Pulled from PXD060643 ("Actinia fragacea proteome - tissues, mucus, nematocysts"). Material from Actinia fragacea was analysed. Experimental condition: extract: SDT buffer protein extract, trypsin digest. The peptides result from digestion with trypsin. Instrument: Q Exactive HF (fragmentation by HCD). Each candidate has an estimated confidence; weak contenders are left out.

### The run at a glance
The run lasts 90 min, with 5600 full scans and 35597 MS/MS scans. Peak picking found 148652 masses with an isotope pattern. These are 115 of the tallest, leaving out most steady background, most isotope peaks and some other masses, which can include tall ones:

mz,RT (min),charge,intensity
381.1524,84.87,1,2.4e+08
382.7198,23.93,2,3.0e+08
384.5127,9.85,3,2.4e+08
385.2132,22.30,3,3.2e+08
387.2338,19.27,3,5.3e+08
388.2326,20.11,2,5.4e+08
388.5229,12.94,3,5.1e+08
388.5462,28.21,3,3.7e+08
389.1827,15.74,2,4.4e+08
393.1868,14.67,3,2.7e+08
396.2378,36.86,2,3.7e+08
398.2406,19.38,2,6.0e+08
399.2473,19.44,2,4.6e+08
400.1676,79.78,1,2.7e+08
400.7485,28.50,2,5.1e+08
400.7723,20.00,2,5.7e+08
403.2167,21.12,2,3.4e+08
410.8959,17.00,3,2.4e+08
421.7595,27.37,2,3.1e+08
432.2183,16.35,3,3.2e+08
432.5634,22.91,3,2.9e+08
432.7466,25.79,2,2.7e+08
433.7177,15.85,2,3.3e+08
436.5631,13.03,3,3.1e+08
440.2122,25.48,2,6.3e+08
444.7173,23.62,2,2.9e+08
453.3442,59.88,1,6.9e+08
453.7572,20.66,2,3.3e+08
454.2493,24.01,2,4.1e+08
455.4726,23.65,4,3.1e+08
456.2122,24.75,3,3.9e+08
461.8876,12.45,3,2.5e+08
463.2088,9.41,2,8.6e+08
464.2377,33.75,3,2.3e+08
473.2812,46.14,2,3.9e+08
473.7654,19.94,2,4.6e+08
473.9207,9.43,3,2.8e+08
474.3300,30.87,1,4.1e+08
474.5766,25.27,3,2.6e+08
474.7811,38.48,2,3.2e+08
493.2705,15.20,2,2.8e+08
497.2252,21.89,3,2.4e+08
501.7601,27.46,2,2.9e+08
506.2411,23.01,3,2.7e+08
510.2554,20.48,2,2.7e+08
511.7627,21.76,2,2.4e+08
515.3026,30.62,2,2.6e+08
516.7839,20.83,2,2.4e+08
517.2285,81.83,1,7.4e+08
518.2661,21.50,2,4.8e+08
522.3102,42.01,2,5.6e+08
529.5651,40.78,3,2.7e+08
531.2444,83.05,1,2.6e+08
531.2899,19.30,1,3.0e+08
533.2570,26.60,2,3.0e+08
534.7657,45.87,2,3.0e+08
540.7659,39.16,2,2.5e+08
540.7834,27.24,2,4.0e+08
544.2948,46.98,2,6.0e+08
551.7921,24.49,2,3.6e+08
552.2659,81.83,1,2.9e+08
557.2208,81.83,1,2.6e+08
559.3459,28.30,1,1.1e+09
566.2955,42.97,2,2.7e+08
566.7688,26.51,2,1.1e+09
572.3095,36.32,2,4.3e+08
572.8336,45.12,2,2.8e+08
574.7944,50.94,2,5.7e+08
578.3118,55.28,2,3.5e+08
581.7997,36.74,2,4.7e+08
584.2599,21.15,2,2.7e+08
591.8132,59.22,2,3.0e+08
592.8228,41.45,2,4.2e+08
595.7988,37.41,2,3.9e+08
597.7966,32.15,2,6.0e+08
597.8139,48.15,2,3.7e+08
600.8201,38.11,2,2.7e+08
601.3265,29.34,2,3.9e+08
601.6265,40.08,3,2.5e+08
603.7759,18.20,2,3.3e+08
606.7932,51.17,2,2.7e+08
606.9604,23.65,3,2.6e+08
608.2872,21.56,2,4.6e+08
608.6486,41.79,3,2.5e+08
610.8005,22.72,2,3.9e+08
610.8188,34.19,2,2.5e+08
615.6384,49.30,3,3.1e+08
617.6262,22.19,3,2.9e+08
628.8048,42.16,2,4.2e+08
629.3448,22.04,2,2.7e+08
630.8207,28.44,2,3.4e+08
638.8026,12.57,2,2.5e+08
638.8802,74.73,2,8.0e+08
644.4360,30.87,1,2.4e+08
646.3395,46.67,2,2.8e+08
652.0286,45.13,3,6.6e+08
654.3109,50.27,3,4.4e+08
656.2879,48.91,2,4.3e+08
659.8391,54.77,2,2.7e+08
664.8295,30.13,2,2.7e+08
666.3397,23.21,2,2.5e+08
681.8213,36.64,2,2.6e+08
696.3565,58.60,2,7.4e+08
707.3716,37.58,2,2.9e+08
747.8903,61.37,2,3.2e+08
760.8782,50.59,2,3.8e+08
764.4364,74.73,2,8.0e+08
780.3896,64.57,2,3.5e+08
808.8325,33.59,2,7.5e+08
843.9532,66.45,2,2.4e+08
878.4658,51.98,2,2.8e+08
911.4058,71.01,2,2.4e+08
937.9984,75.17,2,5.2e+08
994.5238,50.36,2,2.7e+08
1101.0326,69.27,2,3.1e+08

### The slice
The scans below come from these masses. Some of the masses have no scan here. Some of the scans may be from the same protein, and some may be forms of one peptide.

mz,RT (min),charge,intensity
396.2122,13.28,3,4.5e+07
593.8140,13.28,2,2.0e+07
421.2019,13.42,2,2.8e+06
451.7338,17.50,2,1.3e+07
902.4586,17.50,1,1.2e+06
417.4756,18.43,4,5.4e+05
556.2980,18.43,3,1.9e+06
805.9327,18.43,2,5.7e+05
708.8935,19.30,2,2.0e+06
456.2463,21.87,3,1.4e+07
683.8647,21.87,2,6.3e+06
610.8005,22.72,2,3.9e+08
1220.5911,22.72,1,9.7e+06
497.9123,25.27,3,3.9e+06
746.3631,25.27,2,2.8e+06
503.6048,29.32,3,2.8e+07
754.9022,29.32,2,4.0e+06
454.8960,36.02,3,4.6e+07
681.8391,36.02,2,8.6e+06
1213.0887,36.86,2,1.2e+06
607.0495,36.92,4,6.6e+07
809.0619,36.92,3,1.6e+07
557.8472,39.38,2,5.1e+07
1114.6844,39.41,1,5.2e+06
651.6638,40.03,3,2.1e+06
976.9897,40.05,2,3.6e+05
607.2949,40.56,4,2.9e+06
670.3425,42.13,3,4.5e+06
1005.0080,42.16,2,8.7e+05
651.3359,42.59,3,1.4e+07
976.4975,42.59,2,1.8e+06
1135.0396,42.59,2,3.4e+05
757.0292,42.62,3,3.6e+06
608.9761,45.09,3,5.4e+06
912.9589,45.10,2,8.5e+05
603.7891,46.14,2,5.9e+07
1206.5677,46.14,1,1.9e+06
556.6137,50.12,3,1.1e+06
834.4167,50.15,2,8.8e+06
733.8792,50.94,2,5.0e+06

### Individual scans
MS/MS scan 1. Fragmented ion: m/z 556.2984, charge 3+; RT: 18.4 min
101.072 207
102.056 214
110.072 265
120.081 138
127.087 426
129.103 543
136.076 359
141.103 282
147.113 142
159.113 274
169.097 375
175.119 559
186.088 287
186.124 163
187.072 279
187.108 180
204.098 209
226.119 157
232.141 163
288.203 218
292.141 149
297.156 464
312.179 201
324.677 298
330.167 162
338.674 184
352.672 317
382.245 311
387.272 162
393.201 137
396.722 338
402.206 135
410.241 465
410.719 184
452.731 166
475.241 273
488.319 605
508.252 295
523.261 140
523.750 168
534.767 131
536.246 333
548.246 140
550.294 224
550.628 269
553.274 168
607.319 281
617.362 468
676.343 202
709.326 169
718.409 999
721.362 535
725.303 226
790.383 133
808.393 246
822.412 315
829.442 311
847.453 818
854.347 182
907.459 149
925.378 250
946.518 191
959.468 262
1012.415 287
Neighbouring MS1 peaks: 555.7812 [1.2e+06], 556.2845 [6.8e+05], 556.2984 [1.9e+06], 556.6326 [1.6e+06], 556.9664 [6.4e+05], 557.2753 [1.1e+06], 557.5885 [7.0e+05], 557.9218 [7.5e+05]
Fragment annotation:
y1 175.119
y2 288.203
y3 387.272
y4 488.319
y5 617.362
y6 718.409
y7 847.453
y8 946.518
b4 536.246
b5 721.362
b6++ 410.719
b7++ 475.241
y7-H2O 829.442
b5-NH3++ 352.672
b6-NH3++ 402.206
a4 508.252
precursor-H2O+++ 550.294
int VET 330.167
imm(E) 102.056
imm(Y) 136.076
precursor-H2O+++ M+1 550.628
Peptide matches:
- SRYEK[Carbamidomethyl]VETETVIR 90%
Protein: Major antigen-like (LOC116302485, A0A6P8ILG1, Actinia tenebrosa)

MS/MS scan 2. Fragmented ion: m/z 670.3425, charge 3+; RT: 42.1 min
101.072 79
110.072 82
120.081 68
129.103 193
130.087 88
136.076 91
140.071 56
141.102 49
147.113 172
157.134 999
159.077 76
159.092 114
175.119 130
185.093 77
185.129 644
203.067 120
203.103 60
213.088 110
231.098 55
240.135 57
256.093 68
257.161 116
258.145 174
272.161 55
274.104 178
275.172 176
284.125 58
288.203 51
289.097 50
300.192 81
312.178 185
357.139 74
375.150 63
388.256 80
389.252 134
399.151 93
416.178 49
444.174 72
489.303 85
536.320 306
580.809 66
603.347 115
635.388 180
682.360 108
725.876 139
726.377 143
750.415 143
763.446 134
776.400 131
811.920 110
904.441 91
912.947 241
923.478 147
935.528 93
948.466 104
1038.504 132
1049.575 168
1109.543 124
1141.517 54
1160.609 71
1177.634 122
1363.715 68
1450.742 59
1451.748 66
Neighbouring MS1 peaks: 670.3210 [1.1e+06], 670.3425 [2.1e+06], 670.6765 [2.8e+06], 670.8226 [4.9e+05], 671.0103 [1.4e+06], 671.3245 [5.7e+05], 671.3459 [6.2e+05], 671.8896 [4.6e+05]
Fragment annotation:
y1 147.113
y2 275.172
y3 388.256
y4 489.303
y5 603.347
y6 750.415
y7 935.528
y8 1049.575
y9 1177.634
y10 1363.715
y10++ 682.360
y11 1450.742
y11++ 725.876
y12++ 776.400
y13++ 811.920
y15++ 912.947
y16++ 948.466
b2 185.129
b3 272.161
y1-H2O 129.103
y1-NH3 130.087
y2-H2O 257.161
y2-NH3 258.145
y9-NH3 1160.609
y9-NH3++ 580.809
y15-NH3++ 904.441
a2 157.134
int AS 159.077
int SD 203.067
int ASD-H2O 256.093
int ASD 274.104
int SDAT 375.150
imm(Q) 101.072
imm(F) 120.081
imm(W) 159.092
y11++ M+1 726.377
y11 M+1 1451.748
Peptide matches:
- LASDATSWQNK[Carbamidomethyl]FNTLQK 90%
Protein: Major antigen-like (LOC116302485, A0A6P8ILG1, Actinia tenebrosa)

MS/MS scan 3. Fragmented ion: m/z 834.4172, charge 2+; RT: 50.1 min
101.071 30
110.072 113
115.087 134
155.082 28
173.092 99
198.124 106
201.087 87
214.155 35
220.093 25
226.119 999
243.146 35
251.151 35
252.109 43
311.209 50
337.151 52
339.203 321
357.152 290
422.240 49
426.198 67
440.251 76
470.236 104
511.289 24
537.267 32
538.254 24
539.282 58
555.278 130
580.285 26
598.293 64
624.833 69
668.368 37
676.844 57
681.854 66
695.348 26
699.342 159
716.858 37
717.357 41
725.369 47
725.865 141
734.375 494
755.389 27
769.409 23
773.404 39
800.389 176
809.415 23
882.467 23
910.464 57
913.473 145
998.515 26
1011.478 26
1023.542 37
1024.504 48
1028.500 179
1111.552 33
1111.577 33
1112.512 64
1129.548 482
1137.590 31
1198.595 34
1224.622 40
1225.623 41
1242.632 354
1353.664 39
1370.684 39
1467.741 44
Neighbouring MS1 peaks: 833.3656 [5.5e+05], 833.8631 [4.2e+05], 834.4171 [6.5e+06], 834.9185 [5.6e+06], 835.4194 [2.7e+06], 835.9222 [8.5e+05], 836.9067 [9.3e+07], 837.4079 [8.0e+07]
Fragment annotation:
y2 220.093
y3 357.152
y4 470.236
y5 598.293
y6 699.342
y7 800.389
y8 913.473
y9 1028.500
y10 1129.548
y11 1242.632
y12 1370.684
y13 1467.741
y13++ 734.375
b2 201.087
b4 426.198
b5 539.282
b11 1198.595
y5-H2O 580.285
y9-NH3 1011.478
y10-NH3 1112.512
y11-H2O 1224.622
y12-NH3 1353.664
y12-H2O++ 676.844
y13-H2O++ 725.369
y13-NH3++ 725.865
a2 173.092
a5 511.289
int PQ-CO 198.124
int PQ 226.119
int LH 251.151
int HN 252.109
int PQI 339.203
int PQIT 440.251
int PQITD 555.278
imm(Q) 101.071
imm(H) 110.072
y11-H2O M+1 1225.623
Peptide matches:
- AEPQITDLTTQLHNS 99%
Protein: Major antigen-like (LOC116302485, A0A6P8ILG1, Actinia tenebrosa)

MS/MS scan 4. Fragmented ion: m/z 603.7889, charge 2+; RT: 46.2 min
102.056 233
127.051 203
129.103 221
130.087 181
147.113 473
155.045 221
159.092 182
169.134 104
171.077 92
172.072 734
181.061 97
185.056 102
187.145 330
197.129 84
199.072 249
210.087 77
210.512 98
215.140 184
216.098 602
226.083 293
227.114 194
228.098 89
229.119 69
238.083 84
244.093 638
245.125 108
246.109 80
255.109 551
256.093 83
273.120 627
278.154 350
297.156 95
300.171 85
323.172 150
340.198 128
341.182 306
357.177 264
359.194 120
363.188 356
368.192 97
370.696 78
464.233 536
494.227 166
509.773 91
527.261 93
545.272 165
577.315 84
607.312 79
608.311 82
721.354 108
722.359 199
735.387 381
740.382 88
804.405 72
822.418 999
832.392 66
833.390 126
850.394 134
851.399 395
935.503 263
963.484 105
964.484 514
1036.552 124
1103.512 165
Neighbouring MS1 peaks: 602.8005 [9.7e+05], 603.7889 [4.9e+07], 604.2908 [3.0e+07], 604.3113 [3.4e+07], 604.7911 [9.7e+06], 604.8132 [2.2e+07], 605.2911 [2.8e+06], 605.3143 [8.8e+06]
Fragment annotation:
y1 147.113
y3 363.188
y4 494.227
y5 607.312
y6 721.354
y7 850.394
y8 963.484
b2 244.093
b3 357.177
y1-H2O 129.103
y1-NH3 130.087
y7-H2O 832.392
b2-H2O 226.083
a2 216.098
imm(E) 102.056
Peptide matches:
- NELENLMSEK 99%
Protein: Major antigen-like (LOC116302485, A0A6P8ILG1, Actinia tenebrosa)

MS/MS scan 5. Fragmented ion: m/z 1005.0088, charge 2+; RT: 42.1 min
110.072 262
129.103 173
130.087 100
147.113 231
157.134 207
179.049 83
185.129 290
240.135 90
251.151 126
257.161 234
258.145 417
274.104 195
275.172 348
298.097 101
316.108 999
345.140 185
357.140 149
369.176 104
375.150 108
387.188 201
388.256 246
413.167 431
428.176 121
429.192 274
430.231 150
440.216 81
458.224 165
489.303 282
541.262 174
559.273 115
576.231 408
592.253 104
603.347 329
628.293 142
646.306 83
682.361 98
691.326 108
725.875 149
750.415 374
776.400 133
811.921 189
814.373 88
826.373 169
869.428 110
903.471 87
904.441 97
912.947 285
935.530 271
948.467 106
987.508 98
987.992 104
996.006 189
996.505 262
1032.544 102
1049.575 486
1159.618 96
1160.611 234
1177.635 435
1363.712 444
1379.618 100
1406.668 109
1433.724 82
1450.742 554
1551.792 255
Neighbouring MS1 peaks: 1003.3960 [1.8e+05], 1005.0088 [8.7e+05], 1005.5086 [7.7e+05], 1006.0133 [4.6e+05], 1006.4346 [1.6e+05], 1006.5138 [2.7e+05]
Same neutral mass as scan 2, at another charge and at about the same time. Recurring here: that scan's y10, y10++, y11, y11++, y12++, y13++, y15++ and y16++.
Fragment annotation:
y1 147.113
y2 275.172
y3 388.256
y4 489.303
y5 603.347
y6 750.415
y7 935.530
y8 1049.575
y9 1177.635
y10 1363.712
y10++ 682.361
y11 1450.742
y11++ 725.875
y12 1551.792
y12++ 776.400
y13++ 811.921
y14++ 869.428
y15++ 912.947
y16++ 948.467
b2 185.129
b4 387.188
b5 458.224
b6 559.273
b7 646.306
b12 1406.668
y1-H2O 129.103
y1-NH3 130.087
y2-H2O 257.161
y2-NH3 258.145
y8-NH3 1032.544
y9-H2O 1159.618
y9-NH3 1160.611
y11-NH3 1433.724
y15-NH3++ 904.441
b4-H2O 369.176
b5-H2O 440.216
b6-H2O 541.262
b7-H2O 628.293
b8-H2O 814.373
a2 157.134
a5 430.231
precursor-H2O++ 996.006
precursor-NH3++ 996.505
int ASD 274.104
int ASDA 345.140
int SDAT 375.150
Peptide matches:
- LASDATSWQNK[Carbamidomethyl]FNTLQK 90%
Protein: Major antigen-like (LOC116302485, A0A6P8ILG1, Actinia tenebrosa)

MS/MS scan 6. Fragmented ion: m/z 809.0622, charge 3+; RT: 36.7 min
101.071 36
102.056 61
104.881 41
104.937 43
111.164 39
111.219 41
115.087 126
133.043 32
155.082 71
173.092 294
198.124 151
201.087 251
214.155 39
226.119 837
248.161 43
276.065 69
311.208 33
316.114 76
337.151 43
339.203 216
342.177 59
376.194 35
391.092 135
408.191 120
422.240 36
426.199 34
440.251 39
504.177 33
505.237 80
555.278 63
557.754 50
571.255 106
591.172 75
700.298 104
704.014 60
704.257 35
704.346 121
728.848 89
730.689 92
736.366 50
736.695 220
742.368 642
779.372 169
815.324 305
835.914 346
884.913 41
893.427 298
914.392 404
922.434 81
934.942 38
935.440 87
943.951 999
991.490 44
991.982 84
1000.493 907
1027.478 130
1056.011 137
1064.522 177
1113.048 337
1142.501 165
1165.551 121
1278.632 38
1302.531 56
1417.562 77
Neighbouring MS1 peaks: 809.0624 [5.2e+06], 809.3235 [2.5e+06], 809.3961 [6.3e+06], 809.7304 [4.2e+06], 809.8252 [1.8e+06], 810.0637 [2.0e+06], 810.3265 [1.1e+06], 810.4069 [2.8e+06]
Compared with scan 3, the neutral mass is about 757.34 Da heavier. The peaks in common include scan 3's b2 and b4. Moved by the same mass, divided by the ion's charge: that scan's y13++ to 1113.048 (y19++ here).
Fragment annotation:
y3 376.194
y4 505.237
y9++ 557.754
y12++ 728.848
y13++ 779.372
y14++ 835.914
y15++ 893.427
y16++ 943.951
y17++ 1000.493
y18++ 1064.522
y19++ 1113.048
y19+++ 742.368
b2 201.087
b4 426.199
y15-NH3++ 884.913
y16-H2O++ 934.942
y16-NH3++ 935.440
y17-H2O++ 991.490
y17-NH3++ 991.982
y18-NH3++ 1056.011
b4-H2O 408.191
a2 173.092
int PQ-CO 198.124
int PQ 226.119
int PQI 339.203
int PQIT 440.251
int PQITD 555.278
imm(Q) 101.071
imm(E) 102.056
Peptide matches:
- AEPQITDLTTQLHNSRDENSR 99%
Protein: Major antigen-like (LOC116302485, A0A6P8ILG1, Actinia tenebrosa)

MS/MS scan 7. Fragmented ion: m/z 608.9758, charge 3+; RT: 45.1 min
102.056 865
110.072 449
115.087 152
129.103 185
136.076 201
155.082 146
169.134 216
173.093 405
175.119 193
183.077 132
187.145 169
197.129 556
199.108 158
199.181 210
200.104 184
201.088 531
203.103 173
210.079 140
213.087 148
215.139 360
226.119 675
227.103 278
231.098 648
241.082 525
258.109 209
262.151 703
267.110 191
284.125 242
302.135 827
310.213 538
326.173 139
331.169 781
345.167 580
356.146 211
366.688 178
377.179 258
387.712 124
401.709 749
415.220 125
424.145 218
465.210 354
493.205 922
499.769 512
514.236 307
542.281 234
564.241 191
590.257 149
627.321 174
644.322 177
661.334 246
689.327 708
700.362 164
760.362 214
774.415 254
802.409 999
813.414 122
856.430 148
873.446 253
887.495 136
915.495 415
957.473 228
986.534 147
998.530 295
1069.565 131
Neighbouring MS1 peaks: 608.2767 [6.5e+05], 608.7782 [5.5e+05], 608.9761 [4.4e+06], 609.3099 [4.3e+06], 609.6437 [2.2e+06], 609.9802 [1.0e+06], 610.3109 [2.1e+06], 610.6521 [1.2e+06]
Against scan 3, this peptide measures about 157.09 Da heavier. Shared peaks include scan 3's b2. Shifted by that mass: scan 3's y2 to 377.179 (y3 here), y3 to 514.236 (y4 here), y4 to 627.321 (y5 here), y6 to 856.430 (y7 here), y7 to 957.473 (y8 here).
Fragment annotation:
y1 175.119
y2 262.151
y3 377.179
y4 514.236
y5 627.321
y7 856.430
y8 957.473
y12++ 700.362
y14+++ 542.281
b2 201.088
b2-H2O 183.077
a2 173.093
imm(E) 102.056
imm(H) 110.072
Peptide matches:
- AEPQITDLTTQLHN[Deamidated]SR 99%
Protein: Major antigen-like (LOC116302485, A0A6P8ILG1, Actinia tenebrosa)

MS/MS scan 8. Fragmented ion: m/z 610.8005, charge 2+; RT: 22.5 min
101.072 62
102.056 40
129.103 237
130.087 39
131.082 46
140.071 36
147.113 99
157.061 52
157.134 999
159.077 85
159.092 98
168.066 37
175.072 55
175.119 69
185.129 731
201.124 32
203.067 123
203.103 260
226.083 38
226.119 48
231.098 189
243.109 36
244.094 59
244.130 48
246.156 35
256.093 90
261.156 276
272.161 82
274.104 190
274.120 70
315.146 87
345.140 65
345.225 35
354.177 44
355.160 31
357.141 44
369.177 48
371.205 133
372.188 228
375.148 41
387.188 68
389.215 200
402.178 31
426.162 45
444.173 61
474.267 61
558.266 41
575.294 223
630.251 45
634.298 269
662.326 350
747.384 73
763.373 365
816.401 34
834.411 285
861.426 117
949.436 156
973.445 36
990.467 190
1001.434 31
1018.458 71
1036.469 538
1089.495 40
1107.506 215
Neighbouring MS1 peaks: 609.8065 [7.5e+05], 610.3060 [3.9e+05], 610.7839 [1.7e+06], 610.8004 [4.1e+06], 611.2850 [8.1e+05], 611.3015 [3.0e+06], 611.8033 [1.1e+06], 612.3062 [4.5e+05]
Against scan 5, the neutral mass is about 788.42 Da lighter. Recurring here: scan 5's b2, b4 and y1. Moved by the same mass: scan 5's y8 to 261.156 (y2 here), y9 to 389.215 (y3 here), y10 to 575.294 (y4 here), y11 to 662.326 (y5 here), y12 to 763.373 (y6 here).
Fragment annotation:
y1 147.113
y2 261.156
y3 389.215
y4 575.294
y5 662.326
y6 763.373
y7 834.411
y8 949.436
y9 1036.469
y10 1107.506
b2 185.129
b3 272.161
b4 387.188
y1-H2O 129.103
y1-NH3 130.087
y2-NH3 244.130
y3-H2O 371.205
y3-NH3 372.188
y4-NH3 558.266
y7-H2O 816.401
y9-H2O 1018.458
y10-H2O 1089.495
b4-H2O 369.177
a2 157.134
int AS-CO 131.082
int AS 159.077
int SD-CO 175.072
int SD 203.067
int QN 243.109
int ASD-H2O 256.093
int ASD 274.104
int SW 274.120
int WQ 315.146
int ASDA 345.140
int SDAT 375.148
int SWQ 402.178
imm(Q) 101.072
imm(W) 159.092
Peptide matches:
- LASDATSWQNK 99%
Protein: Major antigen-like (LOC116302485, A0A6P8ILG1, Actinia tenebrosa)

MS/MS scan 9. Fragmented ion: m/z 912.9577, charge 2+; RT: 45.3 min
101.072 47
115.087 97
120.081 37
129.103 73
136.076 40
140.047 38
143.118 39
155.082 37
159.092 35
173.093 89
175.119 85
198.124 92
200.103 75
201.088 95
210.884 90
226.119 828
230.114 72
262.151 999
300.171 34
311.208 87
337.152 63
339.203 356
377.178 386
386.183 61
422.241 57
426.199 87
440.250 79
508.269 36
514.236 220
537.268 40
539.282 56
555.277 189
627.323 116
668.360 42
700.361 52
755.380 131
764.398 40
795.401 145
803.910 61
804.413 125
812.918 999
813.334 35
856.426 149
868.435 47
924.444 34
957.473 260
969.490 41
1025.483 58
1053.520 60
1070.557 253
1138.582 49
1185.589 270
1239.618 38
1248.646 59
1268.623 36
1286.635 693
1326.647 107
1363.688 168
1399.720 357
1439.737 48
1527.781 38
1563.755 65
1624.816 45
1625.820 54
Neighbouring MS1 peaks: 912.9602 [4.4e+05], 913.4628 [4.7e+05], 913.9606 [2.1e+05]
The same neutral mass as scan 7, in a different charge state and at about the same time. The peaks in common include scan 7's y1, y2, y3, y4, y5, y7, y8 and y12++.
Fragment annotation:
y1 175.119
y2 262.151
y3 377.178
y4 514.236
y5 627.323
y6 755.380
y7 856.426
y8 957.473
y10 1185.589
y11 1286.635
y12 1399.720
y12++ 700.361
y13 1527.781
y13++ 764.398
y14 1624.816
y14++ 812.918
b2 201.088
b4 426.199
b5 539.282
b8 868.435
b9 969.490
b14 1563.755
y11-H2O 1268.623
y14-H2O++ 803.910
y14-NH3++ 804.413
b10-NH3 1053.520
a2 173.093
int PQ-CO 198.124
int PQ 226.119
int TQ 230.114
int PQI 339.203
int PQIT 440.250
int PQITD 555.277
int PQITDL 668.360
imm(Q) 101.072
y14 M+1 1625.820
Peptide matches:
- AEPQITDLTTQLHN[Deamidated]SR 99%
Protein: Major antigen-like (LOC116302485, A0A6P8ILG1, Actinia tenebrosa)

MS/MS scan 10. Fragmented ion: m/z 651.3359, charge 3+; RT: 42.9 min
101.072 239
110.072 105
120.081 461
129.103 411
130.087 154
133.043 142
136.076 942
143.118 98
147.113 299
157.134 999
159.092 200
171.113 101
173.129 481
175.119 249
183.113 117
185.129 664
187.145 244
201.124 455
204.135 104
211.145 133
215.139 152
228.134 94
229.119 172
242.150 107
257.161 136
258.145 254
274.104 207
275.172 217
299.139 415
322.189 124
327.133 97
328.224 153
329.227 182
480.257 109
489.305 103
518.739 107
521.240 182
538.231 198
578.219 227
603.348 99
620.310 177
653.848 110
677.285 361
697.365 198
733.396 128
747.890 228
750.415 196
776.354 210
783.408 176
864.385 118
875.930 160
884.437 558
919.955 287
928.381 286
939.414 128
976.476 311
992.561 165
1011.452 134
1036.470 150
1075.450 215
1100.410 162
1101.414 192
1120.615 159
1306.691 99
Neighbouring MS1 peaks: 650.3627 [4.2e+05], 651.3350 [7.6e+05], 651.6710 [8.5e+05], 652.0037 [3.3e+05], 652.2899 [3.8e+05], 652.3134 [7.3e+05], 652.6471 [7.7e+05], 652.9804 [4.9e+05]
Relative to scan 5, this peptide measures about 57.02 Da lighter. The peaks in common include scan 5's b2, y1, y2, y4, y5 and y6. Moved by the same mass, divided by the ion's charge: that scan's y8 to 992.561, y9 to 1120.615, y10 to 1306.691, y10++ to 653.848, y11++ to 697.365.
Fragment annotation:
y1 147.113
y2 275.172
y4 489.305
y5 603.348
y6 750.415
y8 992.561
y9 1120.615
y10 1306.691
y10++ 653.848
y11++ 697.365
y12++ 747.890
y13++ 783.408
y15++ 884.437
y16++ 919.955
b2 185.129
y1-H2O 129.103
y1-NH3 130.087
y2-H2O 257.161
y2-NH3 258.145
y6-NH3 733.396
y15-NH3++ 875.930
a2 157.134
int ASD 274.104
imm(Q) 101.072
imm(F) 120.081
imm(W) 159.092
Peptide matches:
- LASDATSWQNKFNTLQK 99%
Protein: Major antigen-like (LOC116302485, A0A6P8ILG1, Actinia tenebrosa)

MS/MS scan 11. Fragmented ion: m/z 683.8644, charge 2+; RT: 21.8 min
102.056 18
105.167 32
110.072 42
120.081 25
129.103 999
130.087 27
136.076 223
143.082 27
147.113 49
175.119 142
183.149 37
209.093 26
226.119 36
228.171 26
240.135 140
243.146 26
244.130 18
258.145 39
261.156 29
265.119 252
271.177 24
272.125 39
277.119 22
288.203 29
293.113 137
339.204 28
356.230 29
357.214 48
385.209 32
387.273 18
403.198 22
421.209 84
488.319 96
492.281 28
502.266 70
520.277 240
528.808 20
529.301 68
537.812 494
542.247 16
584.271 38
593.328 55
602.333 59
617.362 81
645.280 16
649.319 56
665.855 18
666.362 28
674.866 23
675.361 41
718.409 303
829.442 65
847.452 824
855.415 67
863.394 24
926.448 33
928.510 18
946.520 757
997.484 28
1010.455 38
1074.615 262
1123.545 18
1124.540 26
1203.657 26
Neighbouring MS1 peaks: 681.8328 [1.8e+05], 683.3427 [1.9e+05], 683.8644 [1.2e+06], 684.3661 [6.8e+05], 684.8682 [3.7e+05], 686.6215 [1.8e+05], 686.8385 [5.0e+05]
Relative to scan 1, the neutral mass is about 300.16 Da lighter. Shared peaks include that scan's y1, y2, y3, y4, y5, y6, y7 and y8. Shifted by that mass: scan 1's b5 to 421.209 (b3 here).
Fragment annotation:
y1 175.119
y2 288.203
y3 387.273
y4 488.319
y5 617.362
y6 718.409
y7 847.452
y8 946.520
y9 1074.615
y9++ 537.812
y10 1203.657
y10++ 602.333
b2 293.113
b3 421.209
b4 520.277
b5 649.319
y2-NH3 271.177
y7-H2O 829.442
y8-H2O 928.510
y9-H2O++ 528.808
y9-NH3++ 529.301
y10-H2O++ 593.328
b3-H2O 403.198
b4-H2O 502.266
a2 265.119
a4 492.281
int KV 228.171
int EK-H2O 240.135
int EK 258.145
int EKV-H2O 339.204
int EKV 357.214
imm(E) 102.056
imm(Y) 136.076
Peptide matches:
- YEKVETETVIR 99%
Protein: Major antigen-like (LOC116302485, A0A6P8ILG1, Actinia tenebrosa)
Apparently also in the isolation window: NKLFHDFETSK (2+), giving y1 147.113, b2 243.146, b3 356.230, y7 863.394, y8 1010.455, y9 1123.545

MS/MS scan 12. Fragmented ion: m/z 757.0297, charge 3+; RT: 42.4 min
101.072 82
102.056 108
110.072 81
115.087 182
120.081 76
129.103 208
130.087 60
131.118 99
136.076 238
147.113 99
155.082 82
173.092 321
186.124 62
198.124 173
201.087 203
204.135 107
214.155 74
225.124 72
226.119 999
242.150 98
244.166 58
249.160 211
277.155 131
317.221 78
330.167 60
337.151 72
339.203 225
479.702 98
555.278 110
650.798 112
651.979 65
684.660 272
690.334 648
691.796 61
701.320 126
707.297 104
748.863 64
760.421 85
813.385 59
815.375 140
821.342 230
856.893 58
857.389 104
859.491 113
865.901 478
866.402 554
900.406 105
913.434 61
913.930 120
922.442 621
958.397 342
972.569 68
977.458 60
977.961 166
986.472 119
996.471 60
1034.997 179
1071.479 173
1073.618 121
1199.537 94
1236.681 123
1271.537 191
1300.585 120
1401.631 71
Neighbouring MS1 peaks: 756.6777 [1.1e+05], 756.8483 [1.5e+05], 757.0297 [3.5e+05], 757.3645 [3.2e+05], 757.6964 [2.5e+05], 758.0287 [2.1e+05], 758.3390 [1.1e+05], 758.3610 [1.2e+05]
Compared with scan 6, this peptide measures about 156.10 Da lighter. The peaks in common include scan 6's b2. Shifted by that mass, divided by the ion's charge: that scan's y9++ to 479.702 (y8++ here), y12++ to 650.798 (y11++ here), y13++ to 701.320 (y12++ here), y15++ to 815.375 (y14++ here), y16++ to 865.901 (y15++ here).
Fragment annotation:
y6 707.297
y7 821.342
y8 958.397
y8++ 479.702
y9 1071.479
y10 1199.537
y11 1300.585
y11++ 650.798
y12 1401.631
y12++ 701.320
y14++ 815.375
y15++ 865.901
y16++ 922.442
y17++ 986.472
y18++ 1034.997
y18+++ 690.334
b2 201.087
y13-H2O++ 748.863
y15-H2O++ 856.893
y15-NH3++ 857.389
y16-H2O++ 913.434
y16-NH3++ 913.930
y17-H2O++ 977.458
y17-NH3++ 977.961
a2 173.092
int PQ-CO 198.124
int QI-CO 214.155
int PQ 226.119
int QI 242.150
int ITD 330.167
int PQI 339.203
int PQITD 555.278
imm(Q) 101.072
imm(E) 102.056
imm(H) 110.072
y15++ M+1 866.402
Peptide matches:
- AEPQITDLTTQLHNSRDENS 99%
Protein: Major antigen-like (LOC116302485, A0A6P8ILG1, Actinia tenebrosa)

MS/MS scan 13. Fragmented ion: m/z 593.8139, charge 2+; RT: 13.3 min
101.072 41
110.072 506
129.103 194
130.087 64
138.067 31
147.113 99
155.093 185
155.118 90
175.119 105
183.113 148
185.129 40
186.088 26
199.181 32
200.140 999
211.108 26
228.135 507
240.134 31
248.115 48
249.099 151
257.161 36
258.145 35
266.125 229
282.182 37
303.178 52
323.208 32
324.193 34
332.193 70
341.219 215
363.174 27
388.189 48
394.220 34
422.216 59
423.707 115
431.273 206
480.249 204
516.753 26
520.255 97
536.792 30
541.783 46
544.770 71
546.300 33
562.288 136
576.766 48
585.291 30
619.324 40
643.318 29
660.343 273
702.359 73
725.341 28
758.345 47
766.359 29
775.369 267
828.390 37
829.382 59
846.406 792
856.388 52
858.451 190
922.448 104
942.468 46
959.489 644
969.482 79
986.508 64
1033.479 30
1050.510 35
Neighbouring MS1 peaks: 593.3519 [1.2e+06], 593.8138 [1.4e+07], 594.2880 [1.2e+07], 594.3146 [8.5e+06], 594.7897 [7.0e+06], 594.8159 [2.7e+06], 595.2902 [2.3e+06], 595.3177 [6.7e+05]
Fragment annotation:
y1 175.119
y2 303.178
y3 431.273
y4 546.300
y5 660.343
y6 775.369
y6++ 388.189
y7 846.406
y7++ 423.707
y8 959.489
y8++ 480.249
y9++ 536.792
b2 228.135
b3 341.219
y5-NH3 643.318
y6-NH3 758.345
y7-H2O 828.390
y7-NH3 829.382
y8-NH3 942.468
b2-NH3 211.108
b3-H2O 323.208
b3-NH3 324.193
a2 200.140
int LA 185.129
int KQ 257.161
imm(Q) 101.072
Peptide matches:
- NLLADNDKQR 99%
Protein: Major antigen-like (LOC116302485, A0A6P8ILG1, Actinia tenebrosa)

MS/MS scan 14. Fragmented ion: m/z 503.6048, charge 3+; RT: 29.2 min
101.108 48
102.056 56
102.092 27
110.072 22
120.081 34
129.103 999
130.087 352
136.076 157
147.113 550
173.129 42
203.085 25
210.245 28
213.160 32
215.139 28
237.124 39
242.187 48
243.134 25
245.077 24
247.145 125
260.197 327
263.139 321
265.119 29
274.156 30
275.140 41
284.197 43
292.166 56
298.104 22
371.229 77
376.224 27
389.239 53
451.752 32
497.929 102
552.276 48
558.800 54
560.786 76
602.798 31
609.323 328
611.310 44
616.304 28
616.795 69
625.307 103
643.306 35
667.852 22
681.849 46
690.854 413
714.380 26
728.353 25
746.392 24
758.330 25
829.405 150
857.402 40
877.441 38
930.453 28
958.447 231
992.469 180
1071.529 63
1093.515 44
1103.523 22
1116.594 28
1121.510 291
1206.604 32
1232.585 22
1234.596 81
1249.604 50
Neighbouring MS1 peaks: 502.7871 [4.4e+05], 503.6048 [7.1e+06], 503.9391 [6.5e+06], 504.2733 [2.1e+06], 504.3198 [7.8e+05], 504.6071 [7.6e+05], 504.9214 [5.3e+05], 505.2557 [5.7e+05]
Fragment annotation:
y1 147.113
y2 260.197
y3 389.239
y6 746.392
y7++ 451.752
y9 1116.594
y9++ 558.800
y10++ 609.323
y11++ 690.854
b2 292.166
b9++ 560.786
b10 1249.604
b10++ 625.307
b11++ 681.849
y1-H2O 129.103
y1-NH3 130.087
y2-H2O 242.187
y3-H2O 371.229
b2-H2O 274.156
b2-NH3 275.140
b9-NH3++ 552.276
b10-NH3 1232.585
b10-H2O++ 616.304
b10-NH3++ 616.795
a1 101.108
precursor-NH3+++ 497.929
int LE-CO 215.139
int YT-CO 237.124
int LE 243.134
int ED 245.077
int YT 265.119
imm(E) 102.056
imm(Y) 136.076
Peptide matches:
- KYTVDRLEDEIK 99%
Protein: Major antigen-like (LOC116302485, A0A6P8ILG1, Actinia tenebrosa)

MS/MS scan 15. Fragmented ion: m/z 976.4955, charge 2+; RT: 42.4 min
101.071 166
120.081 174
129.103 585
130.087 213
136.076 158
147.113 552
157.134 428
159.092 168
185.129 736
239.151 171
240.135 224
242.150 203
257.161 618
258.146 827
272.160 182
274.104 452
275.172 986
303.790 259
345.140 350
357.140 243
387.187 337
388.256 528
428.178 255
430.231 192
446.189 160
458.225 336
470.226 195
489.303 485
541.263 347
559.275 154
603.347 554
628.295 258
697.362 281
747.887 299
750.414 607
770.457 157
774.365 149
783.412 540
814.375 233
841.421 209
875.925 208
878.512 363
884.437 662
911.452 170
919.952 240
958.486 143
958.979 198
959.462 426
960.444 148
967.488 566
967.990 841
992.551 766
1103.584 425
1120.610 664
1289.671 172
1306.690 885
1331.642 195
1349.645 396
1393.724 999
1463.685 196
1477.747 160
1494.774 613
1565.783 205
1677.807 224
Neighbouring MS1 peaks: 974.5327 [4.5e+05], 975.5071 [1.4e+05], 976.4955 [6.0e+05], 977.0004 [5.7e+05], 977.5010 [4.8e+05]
Same neutral mass as scan 10, at another charge. The peaks in common include that scan's y8, y9, y10, y11++, y12++, y13++, y15++ and y16++.
Fragment annotation:
y1 147.113
y2 275.172
y3 388.256
y4 489.303
y5 603.347
y6 750.414
y7 878.512
y8 992.551
y9 1120.610
y10 1306.690
y11 1393.724
y11++ 697.362
y12 1494.774
y12++ 747.887
y13++ 783.412
y15++ 884.437
y16++ 919.952
b2 185.129
b3 272.160
b4 387.187
b5 458.225
b6 559.275
b9 960.444
b12 1349.645
b13 1463.685
b15 1677.807
y1-H2O 129.103
y1-NH3 130.087
y2-H2O 257.161
y2-NH3 258.146
y9-NH3 1103.584
y10-NH3 1289.671
y12-NH3 1477.747
y15-NH3++ 875.925
y16-NH3++ 911.452
b6-H2O 541.263
b7-H2O 628.295
b8-H2O 814.375
b12-H2O 1331.642
b14-NH3++ 774.365
a2 157.134
a5 430.231
precursor-H2O++ 967.488
precursor-NH3++ 967.990
int LQ 242.150
int ASD 274.104
int ASDA 345.140
imm(Q) 101.071
imm(F) 120.081
imm(W) 159.092
Peptide matches:
- LASDATSWQNKFNTLQK 99%
Protein: Major antigen-like (LOC116302485, A0A6P8ILG1, Actinia tenebrosa)

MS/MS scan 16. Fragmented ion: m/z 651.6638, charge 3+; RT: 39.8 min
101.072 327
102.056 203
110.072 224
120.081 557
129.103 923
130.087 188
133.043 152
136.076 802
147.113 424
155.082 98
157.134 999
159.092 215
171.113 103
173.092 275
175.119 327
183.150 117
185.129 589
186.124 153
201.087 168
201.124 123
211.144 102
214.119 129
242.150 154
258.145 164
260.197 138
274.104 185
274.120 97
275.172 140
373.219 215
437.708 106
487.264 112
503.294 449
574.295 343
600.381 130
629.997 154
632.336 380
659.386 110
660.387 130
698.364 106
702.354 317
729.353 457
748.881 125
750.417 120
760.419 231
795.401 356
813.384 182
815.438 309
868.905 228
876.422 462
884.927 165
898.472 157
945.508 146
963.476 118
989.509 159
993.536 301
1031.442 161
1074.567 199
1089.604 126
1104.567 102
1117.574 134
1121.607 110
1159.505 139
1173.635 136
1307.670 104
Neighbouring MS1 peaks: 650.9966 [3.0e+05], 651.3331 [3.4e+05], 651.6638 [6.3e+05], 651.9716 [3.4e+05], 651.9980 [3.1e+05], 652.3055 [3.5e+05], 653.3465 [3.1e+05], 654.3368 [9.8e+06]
Relative to scan 10, this peptide measures about 0.98 Da heavier. Recurring here: that scan's b2, y1, y2 and y6. Shifted by that mass, divided by the ion's charge: that scan's y8 to 993.536, y9 to 1121.607, y10 to 1307.670, y15++ to 884.927.
Fragment annotation:
y1 147.113
y2 275.172
y6 750.417
y8 993.536
y9 1121.607
y10 1307.670
y15++ 884.927
b2 185.129
y1-H2O 129.103
y1-NH3 130.087
y2-NH3 258.145
y9-NH3 1104.567
y15-NH3++ 876.422
a2 157.134
int ASD 274.104
imm(Q) 101.072
imm(F) 120.081
imm(W) 159.092
Peptide matches:
- LASDATSWQN[Deamidated]KFNTLQK 85%
Protein: Major antigen-like (LOC116302485, A0A6P8ILG1, Actinia tenebrosa)

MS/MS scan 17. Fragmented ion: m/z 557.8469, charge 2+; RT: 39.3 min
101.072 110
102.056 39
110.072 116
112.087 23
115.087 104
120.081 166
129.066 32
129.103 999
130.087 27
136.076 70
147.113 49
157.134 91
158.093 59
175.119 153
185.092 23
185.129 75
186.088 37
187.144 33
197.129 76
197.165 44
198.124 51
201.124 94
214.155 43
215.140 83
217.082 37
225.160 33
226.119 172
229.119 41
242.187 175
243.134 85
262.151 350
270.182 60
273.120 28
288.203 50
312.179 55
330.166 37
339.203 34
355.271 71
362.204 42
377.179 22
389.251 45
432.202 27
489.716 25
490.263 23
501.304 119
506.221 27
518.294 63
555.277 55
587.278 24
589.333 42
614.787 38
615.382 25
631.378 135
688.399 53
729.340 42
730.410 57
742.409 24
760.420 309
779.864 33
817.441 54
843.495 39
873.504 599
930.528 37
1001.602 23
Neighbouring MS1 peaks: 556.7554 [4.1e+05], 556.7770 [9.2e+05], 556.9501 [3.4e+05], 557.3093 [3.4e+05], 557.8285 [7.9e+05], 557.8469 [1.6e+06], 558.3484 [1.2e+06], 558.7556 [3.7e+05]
Fragment annotation:
y1 175.119
y2 288.203
y3 389.251
y4 518.294
y5 631.378
y6 760.420
y7 873.504
y8 1001.602
y8++ 501.304
b2 242.187
b3 355.271
y1-NH3 158.093
y6-H2O 742.409
b2-NH3 225.160
imm(E) 102.056
imm(R-NH3) 112.087
Peptide matches:
- LKIEIETLR 99%
Protein: Major antigen-like (LOC116302485, A0A6P8ILG1, Actinia tenebrosa)
Apparently also in the isolation window: ALLEVVQTGGK (2+), giving y1 147.113, b2 185.129, y4 362.204, y5 490.263, y6 589.333, y7 688.399, y8 817.441, y9 930.528

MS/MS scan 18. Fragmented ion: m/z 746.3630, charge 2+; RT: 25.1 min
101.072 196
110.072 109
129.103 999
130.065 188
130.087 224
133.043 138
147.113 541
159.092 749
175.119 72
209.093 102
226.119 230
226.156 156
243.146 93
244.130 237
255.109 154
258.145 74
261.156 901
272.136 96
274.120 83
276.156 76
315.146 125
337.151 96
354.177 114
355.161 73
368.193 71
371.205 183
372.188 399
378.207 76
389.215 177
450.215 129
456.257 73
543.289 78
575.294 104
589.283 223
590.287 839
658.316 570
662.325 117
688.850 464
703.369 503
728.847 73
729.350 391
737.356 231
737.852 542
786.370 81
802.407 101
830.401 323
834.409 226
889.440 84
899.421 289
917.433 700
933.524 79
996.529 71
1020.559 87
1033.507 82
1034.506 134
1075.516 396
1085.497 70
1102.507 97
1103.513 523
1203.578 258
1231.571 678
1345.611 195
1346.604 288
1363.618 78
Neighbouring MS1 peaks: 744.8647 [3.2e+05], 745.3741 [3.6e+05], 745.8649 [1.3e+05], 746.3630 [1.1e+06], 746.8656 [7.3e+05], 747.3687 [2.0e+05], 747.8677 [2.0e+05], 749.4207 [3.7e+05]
Against scan 8, the neutral mass is about 271.12 Da heavier. Recurring here: scan 8's y1, y2, y3, y4, y5 and y7. Shifted by that mass: scan 8's b2 to 456.257 (b4 here), b3 to 543.289 (b5 here), b4 to 658.316 (b6 here).
Fragment annotation:
y1 147.113
y2 261.156
y3 389.215
y4 575.294
y5 662.325
y7 834.409
y12++ 688.850
b2 272.136
b4 456.257
b5 543.289
b6 658.316
b7 729.350
b8 830.401
b9 917.433
b10 1103.513
b11 1231.571
b12 1345.611
y1-H2O 129.103
y1-NH3 130.087
y2-H2O 243.146
y2-NH3 244.130
y3-H2O 371.205
y3-NH3 372.188
b2-NH3 255.109
b3-NH3 368.193
b9-H2O 899.421
b9-H2O++ 450.215
b10-H2O 1085.497
a8 802.407
a9 889.440
a10 1075.516
a11 1203.578
precursor-H2O++ 737.356
precursor-NH3++ 737.852
int SW 274.120
int WQ 315.146
imm(Q) 101.072
imm(W) 159.092
b12 M+1 1346.604
Peptide matches:
- DRLASDATSWQNK 99%
Protein: Major antigen-like (LOC116302485, A0A6P8ILG1, Actinia tenebrosa)

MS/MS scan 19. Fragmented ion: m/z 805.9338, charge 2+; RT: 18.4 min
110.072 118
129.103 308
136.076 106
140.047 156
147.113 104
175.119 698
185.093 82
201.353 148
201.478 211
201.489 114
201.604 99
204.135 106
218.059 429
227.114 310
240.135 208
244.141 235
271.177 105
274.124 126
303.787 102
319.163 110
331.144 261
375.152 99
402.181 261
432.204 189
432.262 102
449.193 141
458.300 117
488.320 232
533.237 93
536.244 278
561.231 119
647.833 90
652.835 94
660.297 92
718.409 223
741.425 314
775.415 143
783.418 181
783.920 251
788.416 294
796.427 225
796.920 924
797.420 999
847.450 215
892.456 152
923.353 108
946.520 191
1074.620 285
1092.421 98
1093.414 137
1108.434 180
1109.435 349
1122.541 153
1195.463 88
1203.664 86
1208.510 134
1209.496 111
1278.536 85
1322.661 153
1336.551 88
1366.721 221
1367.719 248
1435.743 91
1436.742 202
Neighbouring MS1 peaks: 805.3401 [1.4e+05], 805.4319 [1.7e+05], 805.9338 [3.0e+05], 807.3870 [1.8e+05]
Fragment annotation:
y1 175.119
y4 488.320
y6 718.409
y7 847.450
y8 946.520
y9 1074.620
y10 1203.664
y11 1366.721
b2 244.141
b4 536.244
b7 892.456
b9 1122.541
b11 1322.661
b12 1435.743
y2-NH3 271.177
b2-NH3 227.114
b11-H2O++ 652.835
precursor-H2O++ 796.427
precursor-NH3++ 796.920
imm(Y) 136.076
precursor-NH3++ M+1 797.420
y11 M+1 1367.719
b12 M+1 1436.742
Peptide matches:
- SRYEKVETETVIR via the M+1 peak 99%
Protein: Major antigen-like (LOC116302485, A0A6P8ILG1, Actinia tenebrosa)

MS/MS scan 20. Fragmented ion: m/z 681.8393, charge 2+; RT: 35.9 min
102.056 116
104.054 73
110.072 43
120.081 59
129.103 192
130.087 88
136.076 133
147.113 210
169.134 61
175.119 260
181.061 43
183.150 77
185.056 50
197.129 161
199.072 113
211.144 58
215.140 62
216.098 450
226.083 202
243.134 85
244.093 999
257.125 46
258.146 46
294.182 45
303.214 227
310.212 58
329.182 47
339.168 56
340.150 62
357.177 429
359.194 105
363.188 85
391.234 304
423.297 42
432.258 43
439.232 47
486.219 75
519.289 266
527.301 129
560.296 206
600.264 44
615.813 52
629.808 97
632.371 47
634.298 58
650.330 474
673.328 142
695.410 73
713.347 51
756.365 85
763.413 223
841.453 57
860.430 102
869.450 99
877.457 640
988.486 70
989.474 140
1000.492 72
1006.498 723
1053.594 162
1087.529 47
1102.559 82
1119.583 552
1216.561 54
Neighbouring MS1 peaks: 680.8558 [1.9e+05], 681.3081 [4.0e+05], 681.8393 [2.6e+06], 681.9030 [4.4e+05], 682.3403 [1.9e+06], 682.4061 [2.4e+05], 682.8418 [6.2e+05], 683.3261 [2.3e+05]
Compared with scan 4, this peptide measures about 156.10 Da heavier. The peaks in common include scan 4's b2 and b3. Moved by the same mass: scan 4's y1 to 303.214 (y2 here), y3 to 519.289 (y4 here), y4 to 650.330 (y5 here), y5 to 763.413 (y6 here), y6 to 877.457 (y7 here).
Fragment annotation:
y1 175.119
y2 303.214
y3 432.258
y4 519.289
y5 650.330
y6 763.413
y7 877.457
y7++ 439.232
y8 1006.498
y9 1119.583
y9++ 560.296
b2 244.093
b3 357.177
b4 486.219
b5 600.264
b6 713.347
y7-NH3 860.430
y8-H2O 988.486
y8-NH3 989.474
y9-NH3 1102.559
y10-H2O++ 615.813
b2-H2O 226.083
b3-H2O 339.168
b3-NH3 340.150
a2 216.098
a3 329.182
precursor-NH3++ 673.328
int EL-CO 215.140
int EL 243.134
int EK 258.146
imm(E) 102.056
imm(M) 104.054
Peptide matches:
- NELENLMSEKR 99%
Protein: Major antigen-like (LOC116302485, A0A6P8ILG1, Actinia tenebrosa)

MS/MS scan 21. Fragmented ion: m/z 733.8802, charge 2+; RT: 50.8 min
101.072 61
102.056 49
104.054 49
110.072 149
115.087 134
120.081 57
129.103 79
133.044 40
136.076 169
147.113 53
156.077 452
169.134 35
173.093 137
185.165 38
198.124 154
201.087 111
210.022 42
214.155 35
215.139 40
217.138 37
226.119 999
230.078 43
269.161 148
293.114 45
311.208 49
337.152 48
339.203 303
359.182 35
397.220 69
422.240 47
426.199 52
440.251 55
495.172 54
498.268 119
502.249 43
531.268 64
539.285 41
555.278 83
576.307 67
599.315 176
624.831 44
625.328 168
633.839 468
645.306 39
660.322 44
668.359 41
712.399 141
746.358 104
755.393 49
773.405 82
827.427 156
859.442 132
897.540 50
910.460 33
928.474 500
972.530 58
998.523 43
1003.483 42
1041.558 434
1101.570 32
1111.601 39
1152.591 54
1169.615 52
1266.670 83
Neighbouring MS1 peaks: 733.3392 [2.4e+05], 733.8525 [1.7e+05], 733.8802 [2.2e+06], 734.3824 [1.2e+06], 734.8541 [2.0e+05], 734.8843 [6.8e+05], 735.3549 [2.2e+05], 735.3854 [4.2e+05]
Against scan 3, the neutral mass is about 201.07 Da lighter. Recurring here: scan 3's b2, b4 and b5. Shifted by that mass: scan 3's y3 to 156.077 (y1 here), y4 to 269.161 (y2 here), y5 to 397.220 (y3 here), y6 to 498.268 (y4 here), y7 to 599.315 (y5 here).
Fragment annotation:
y1 156.077
y2 269.161
y3 397.220
y4 498.268
y5 599.315
y6 712.399
y7 827.427
y8 928.474
y9 1041.558
y10 1169.615
y11 1266.670
y11++ 633.839
b2 201.087
b4 426.199
b5 539.285
y8-H2O 910.460
y10-NH3 1152.591
y10-H2O++ 576.307
y11-H2O++ 624.831
y11-NH3++ 625.328
a2 173.093
int PQ-CO 198.124
int IT 215.139
int PQ 226.119
int PQI 339.203
int PQIT 440.251
int PQITD 555.278
int PQITDL 668.359
imm(Q) 101.072
imm(E) 102.056
imm(H) 110.072
Peptide matches:
- AEPQITDLTTQLH 99%
Protein: Major antigen-like (LOC116302485, A0A6P8ILG1, Actinia tenebrosa)

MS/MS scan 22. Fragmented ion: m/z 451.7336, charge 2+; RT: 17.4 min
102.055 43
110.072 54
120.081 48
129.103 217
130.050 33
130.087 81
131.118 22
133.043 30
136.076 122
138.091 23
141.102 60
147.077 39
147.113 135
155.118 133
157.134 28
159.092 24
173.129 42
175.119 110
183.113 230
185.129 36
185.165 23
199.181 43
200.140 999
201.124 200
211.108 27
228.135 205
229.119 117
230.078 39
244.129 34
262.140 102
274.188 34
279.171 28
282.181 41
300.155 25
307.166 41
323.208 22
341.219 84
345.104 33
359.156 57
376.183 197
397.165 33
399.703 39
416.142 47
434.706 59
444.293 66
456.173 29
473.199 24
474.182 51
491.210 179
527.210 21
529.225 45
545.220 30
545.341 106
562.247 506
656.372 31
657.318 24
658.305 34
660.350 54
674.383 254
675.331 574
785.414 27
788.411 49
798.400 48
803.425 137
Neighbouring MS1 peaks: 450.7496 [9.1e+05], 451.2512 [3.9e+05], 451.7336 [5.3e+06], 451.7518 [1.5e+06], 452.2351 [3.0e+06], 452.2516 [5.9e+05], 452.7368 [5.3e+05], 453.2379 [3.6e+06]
Relative to scan 13, this peptide measures about 284.16 Da lighter. Shared peaks include scan 13's b2 and b3. Shifted by that mass: that scan's y3 to 147.113 (y1 here), y4 to 262.140 (y2 here), y5 to 376.183 (y3 here), y6 to 491.210 (y4 here), y7 to 562.247 (y5 here).
Fragment annotation:
y1 147.113
y2 262.140
y3 376.183
y4 491.210
y5 562.247
y6 675.331
y7 788.411
b2 228.135
b3 341.219
y1-H2O 129.103
y1-NH3 130.087
y2-H2O 244.129
y3-NH3 359.156
y4-H2O 473.199
y4-NH3 474.182
y5-NH3 545.220
y6-H2O 657.318
y6-NH3 658.305
b2-NH3 211.108
b3-H2O 323.208
a2 200.140
int LA-CO 157.134
int LA 185.129
int DN 230.078
int LAD 300.155
int DND 345.104
int ADND 416.142
Peptide matches:
- NLLADNDK 99%
Protein: Major antigen-like (LOC116302485, A0A6P8ILG1, Actinia tenebrosa)

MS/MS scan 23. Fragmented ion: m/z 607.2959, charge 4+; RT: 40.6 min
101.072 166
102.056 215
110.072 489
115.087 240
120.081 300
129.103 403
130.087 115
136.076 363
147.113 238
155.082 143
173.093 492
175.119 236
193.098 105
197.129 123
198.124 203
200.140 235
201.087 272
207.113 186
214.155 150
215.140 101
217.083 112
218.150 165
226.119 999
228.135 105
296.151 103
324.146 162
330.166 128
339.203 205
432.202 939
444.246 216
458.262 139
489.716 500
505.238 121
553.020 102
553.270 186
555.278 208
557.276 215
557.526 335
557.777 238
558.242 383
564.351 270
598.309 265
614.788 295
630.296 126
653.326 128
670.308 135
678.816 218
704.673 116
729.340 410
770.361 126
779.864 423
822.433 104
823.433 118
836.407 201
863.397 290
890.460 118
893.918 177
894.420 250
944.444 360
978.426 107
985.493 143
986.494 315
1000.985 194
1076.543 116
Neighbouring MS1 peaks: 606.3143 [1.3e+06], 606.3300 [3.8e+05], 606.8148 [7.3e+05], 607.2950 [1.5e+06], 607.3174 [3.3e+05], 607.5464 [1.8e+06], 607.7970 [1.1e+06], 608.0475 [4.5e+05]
Compared with scan 6, this peptide measures about 0.99 Da heavier. Recurring here: scan 6's b2 and y4. Moved by the same mass, divided by the ion's charge: that scan's y9++ to 558.242, y12++ to 729.340, y13++ to 779.864, y14++ to 836.407, y15++ to 893.918.
Fragment annotation:
y1 175.119
y4 505.238
y7 863.397
y7++ 432.202
y8 978.426
y8++ 489.716
y9++ 558.242
y10++ 614.788
y11++ 678.816
y12++ 729.340
y13++ 779.864
y14++ 836.407
y15++ 893.918
y16++ 944.444
y17++ 1000.985
y19++++ 557.276
b2 201.087
y11-NH3++ 670.308
a2 173.093
int IT-H2O 197.129
int PQ-CO 198.124
int IT 215.140
int TD 217.083
int PQ 226.119
int ITD 330.166
int PQI 339.203
int LTTQ 444.246
int PQITD 555.278
imm(Q) 101.072
imm(E) 102.056
imm(H) 110.072
y19++++ M+1 557.526
y19++++ M+2 557.777
y15++ M+1 894.420
Peptide matches:
- AEPQITDLTTQLHN[Deamidated]SRDENSR 99%
Protein: Major antigen-like (LOC116302485, A0A6P8ILG1, Actinia tenebrosa)

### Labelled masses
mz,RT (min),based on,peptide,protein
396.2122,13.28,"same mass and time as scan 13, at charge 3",NLLADNDKQR,Major antigen-like (A0A6P8ILG1)
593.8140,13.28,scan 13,NLLADNDKQR,Major antigen-like (A0A6P8ILG1)
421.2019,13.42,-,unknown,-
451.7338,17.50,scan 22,NLLADNDK,Major antigen-like (A0A6P8ILG1)
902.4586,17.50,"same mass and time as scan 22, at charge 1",NLLADNDK,Major antigen-like (A0A6P8ILG1)
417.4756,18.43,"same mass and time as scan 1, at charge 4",SRYEK[Carbamidomethyl]VETETVIR,Major antigen-like (A0A6P8ILG1)
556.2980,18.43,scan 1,SRYEK[Carbamidomethyl]VETETVIR,Major antigen-like (A0A6P8ILG1)
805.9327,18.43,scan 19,SRYEKVETETVIR via the M+1 peak,Major antigen-like (A0A6P8ILG1)
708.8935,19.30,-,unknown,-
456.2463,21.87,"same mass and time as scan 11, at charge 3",YEKVETETVIR,Major antigen-like (A0A6P8ILG1)
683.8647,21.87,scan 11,YEKVETETVIR,Major antigen-like (A0A6P8ILG1)
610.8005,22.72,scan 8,LASDATSWQNK,Major antigen-like (A0A6P8ILG1)
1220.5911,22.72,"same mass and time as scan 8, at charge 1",LASDATSWQNK,Major antigen-like (A0A6P8ILG1)
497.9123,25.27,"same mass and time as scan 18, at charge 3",DRLASDATSWQNK,Major antigen-like (A0A6P8ILG1)
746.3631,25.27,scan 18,DRLASDATSWQNK,Major antigen-like (A0A6P8ILG1)
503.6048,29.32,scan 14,KYTVDRLEDEIK,Major antigen-like (A0A6P8ILG1)
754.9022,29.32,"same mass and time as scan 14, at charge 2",KYTVDRLEDEIK,Major antigen-like (A0A6P8ILG1)
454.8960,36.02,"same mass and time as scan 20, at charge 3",NELENLMSEKR,Major antigen-like (A0A6P8ILG1)
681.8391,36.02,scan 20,NELENLMSEKR,Major antigen-like (A0A6P8ILG1)
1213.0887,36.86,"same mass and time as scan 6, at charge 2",AEPQITDLTTQLHNSRDENSR,Major antigen-like (A0A6P8ILG1)
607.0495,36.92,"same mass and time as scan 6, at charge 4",AEPQITDLTTQLHNSRDENSR,Major antigen-like (A0A6P8ILG1)
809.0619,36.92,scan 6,AEPQITDLTTQLHNSRDENSR,Major antigen-like (A0A6P8ILG1)
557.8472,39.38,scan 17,LKIEIETLR,Major antigen-like (A0A6P8ILG1)
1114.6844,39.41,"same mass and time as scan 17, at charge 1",LKIEIETLR,Major antigen-like (A0A6P8ILG1)
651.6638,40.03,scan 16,LASDATSWQN[Deamidated]KFNTLQK,Major antigen-like (A0A6P8ILG1)
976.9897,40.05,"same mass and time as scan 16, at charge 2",LASDATSWQN[Deamidated]KFNTLQK,Major antigen-like (A0A6P8ILG1)
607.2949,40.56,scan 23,AEPQITDLTTQLHN[Deamidated]SRDENSR,Major antigen-like (A0A6P8ILG1)
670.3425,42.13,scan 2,LASDATSWQNK[Carbamidomethyl]FNTLQK,Major antigen-like (A0A6P8ILG1)
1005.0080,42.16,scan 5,LASDATSWQNK[Carbamidomethyl]FNTLQK,Major antigen-like (A0A6P8ILG1)
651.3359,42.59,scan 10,LASDATSWQNKFNTLQK,Major antigen-like (A0A6P8ILG1)
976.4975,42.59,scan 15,LASDATSWQNKFNTLQK,Major antigen-like (A0A6P8ILG1)
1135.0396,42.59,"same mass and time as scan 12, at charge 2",AEPQITDLTTQLHNSRDENS,Major antigen-like (A0A6P8ILG1)
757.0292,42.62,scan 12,AEPQITDLTTQLHNSRDENS,Major antigen-like (A0A6P8ILG1)
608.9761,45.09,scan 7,AEPQITDLTTQLHN[Deamidated]SR,Major antigen-like (A0A6P8ILG1)
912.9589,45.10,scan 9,AEPQITDLTTQLHN[Deamidated]SR,Major antigen-like (A0A6P8ILG1)
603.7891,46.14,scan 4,NELENLMSEK,Major antigen-like (A0A6P8ILG1)
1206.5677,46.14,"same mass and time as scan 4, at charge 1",NELENLMSEK,Major antigen-like (A0A6P8ILG1)
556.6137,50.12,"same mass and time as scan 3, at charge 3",AEPQITDLTTQLHNS,Major antigen-like (A0A6P8ILG1)
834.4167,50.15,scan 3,AEPQITDLTTQLHNS,Major antigen-like (A0A6P8ILG1)
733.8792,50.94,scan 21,AEPQITDLTTQLH,Major antigen-like (A0A6P8ILG1)

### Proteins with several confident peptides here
- Scans 1, 2, 3, 4, 5, 6, 7, 8, 9, 10, 11, 12, 13, 14, 15, 16, 17, 18, 19, 20, 21, 22 and 23: 16 peptides of Major antigen-like (LOC116302485, A0A6P8ILG1, Actinia tenebrosa). These scans cover residues 2294-2315, 2323-2333, 2342-2371, 2379-2391 and 2420-2438 of its 2835 residues.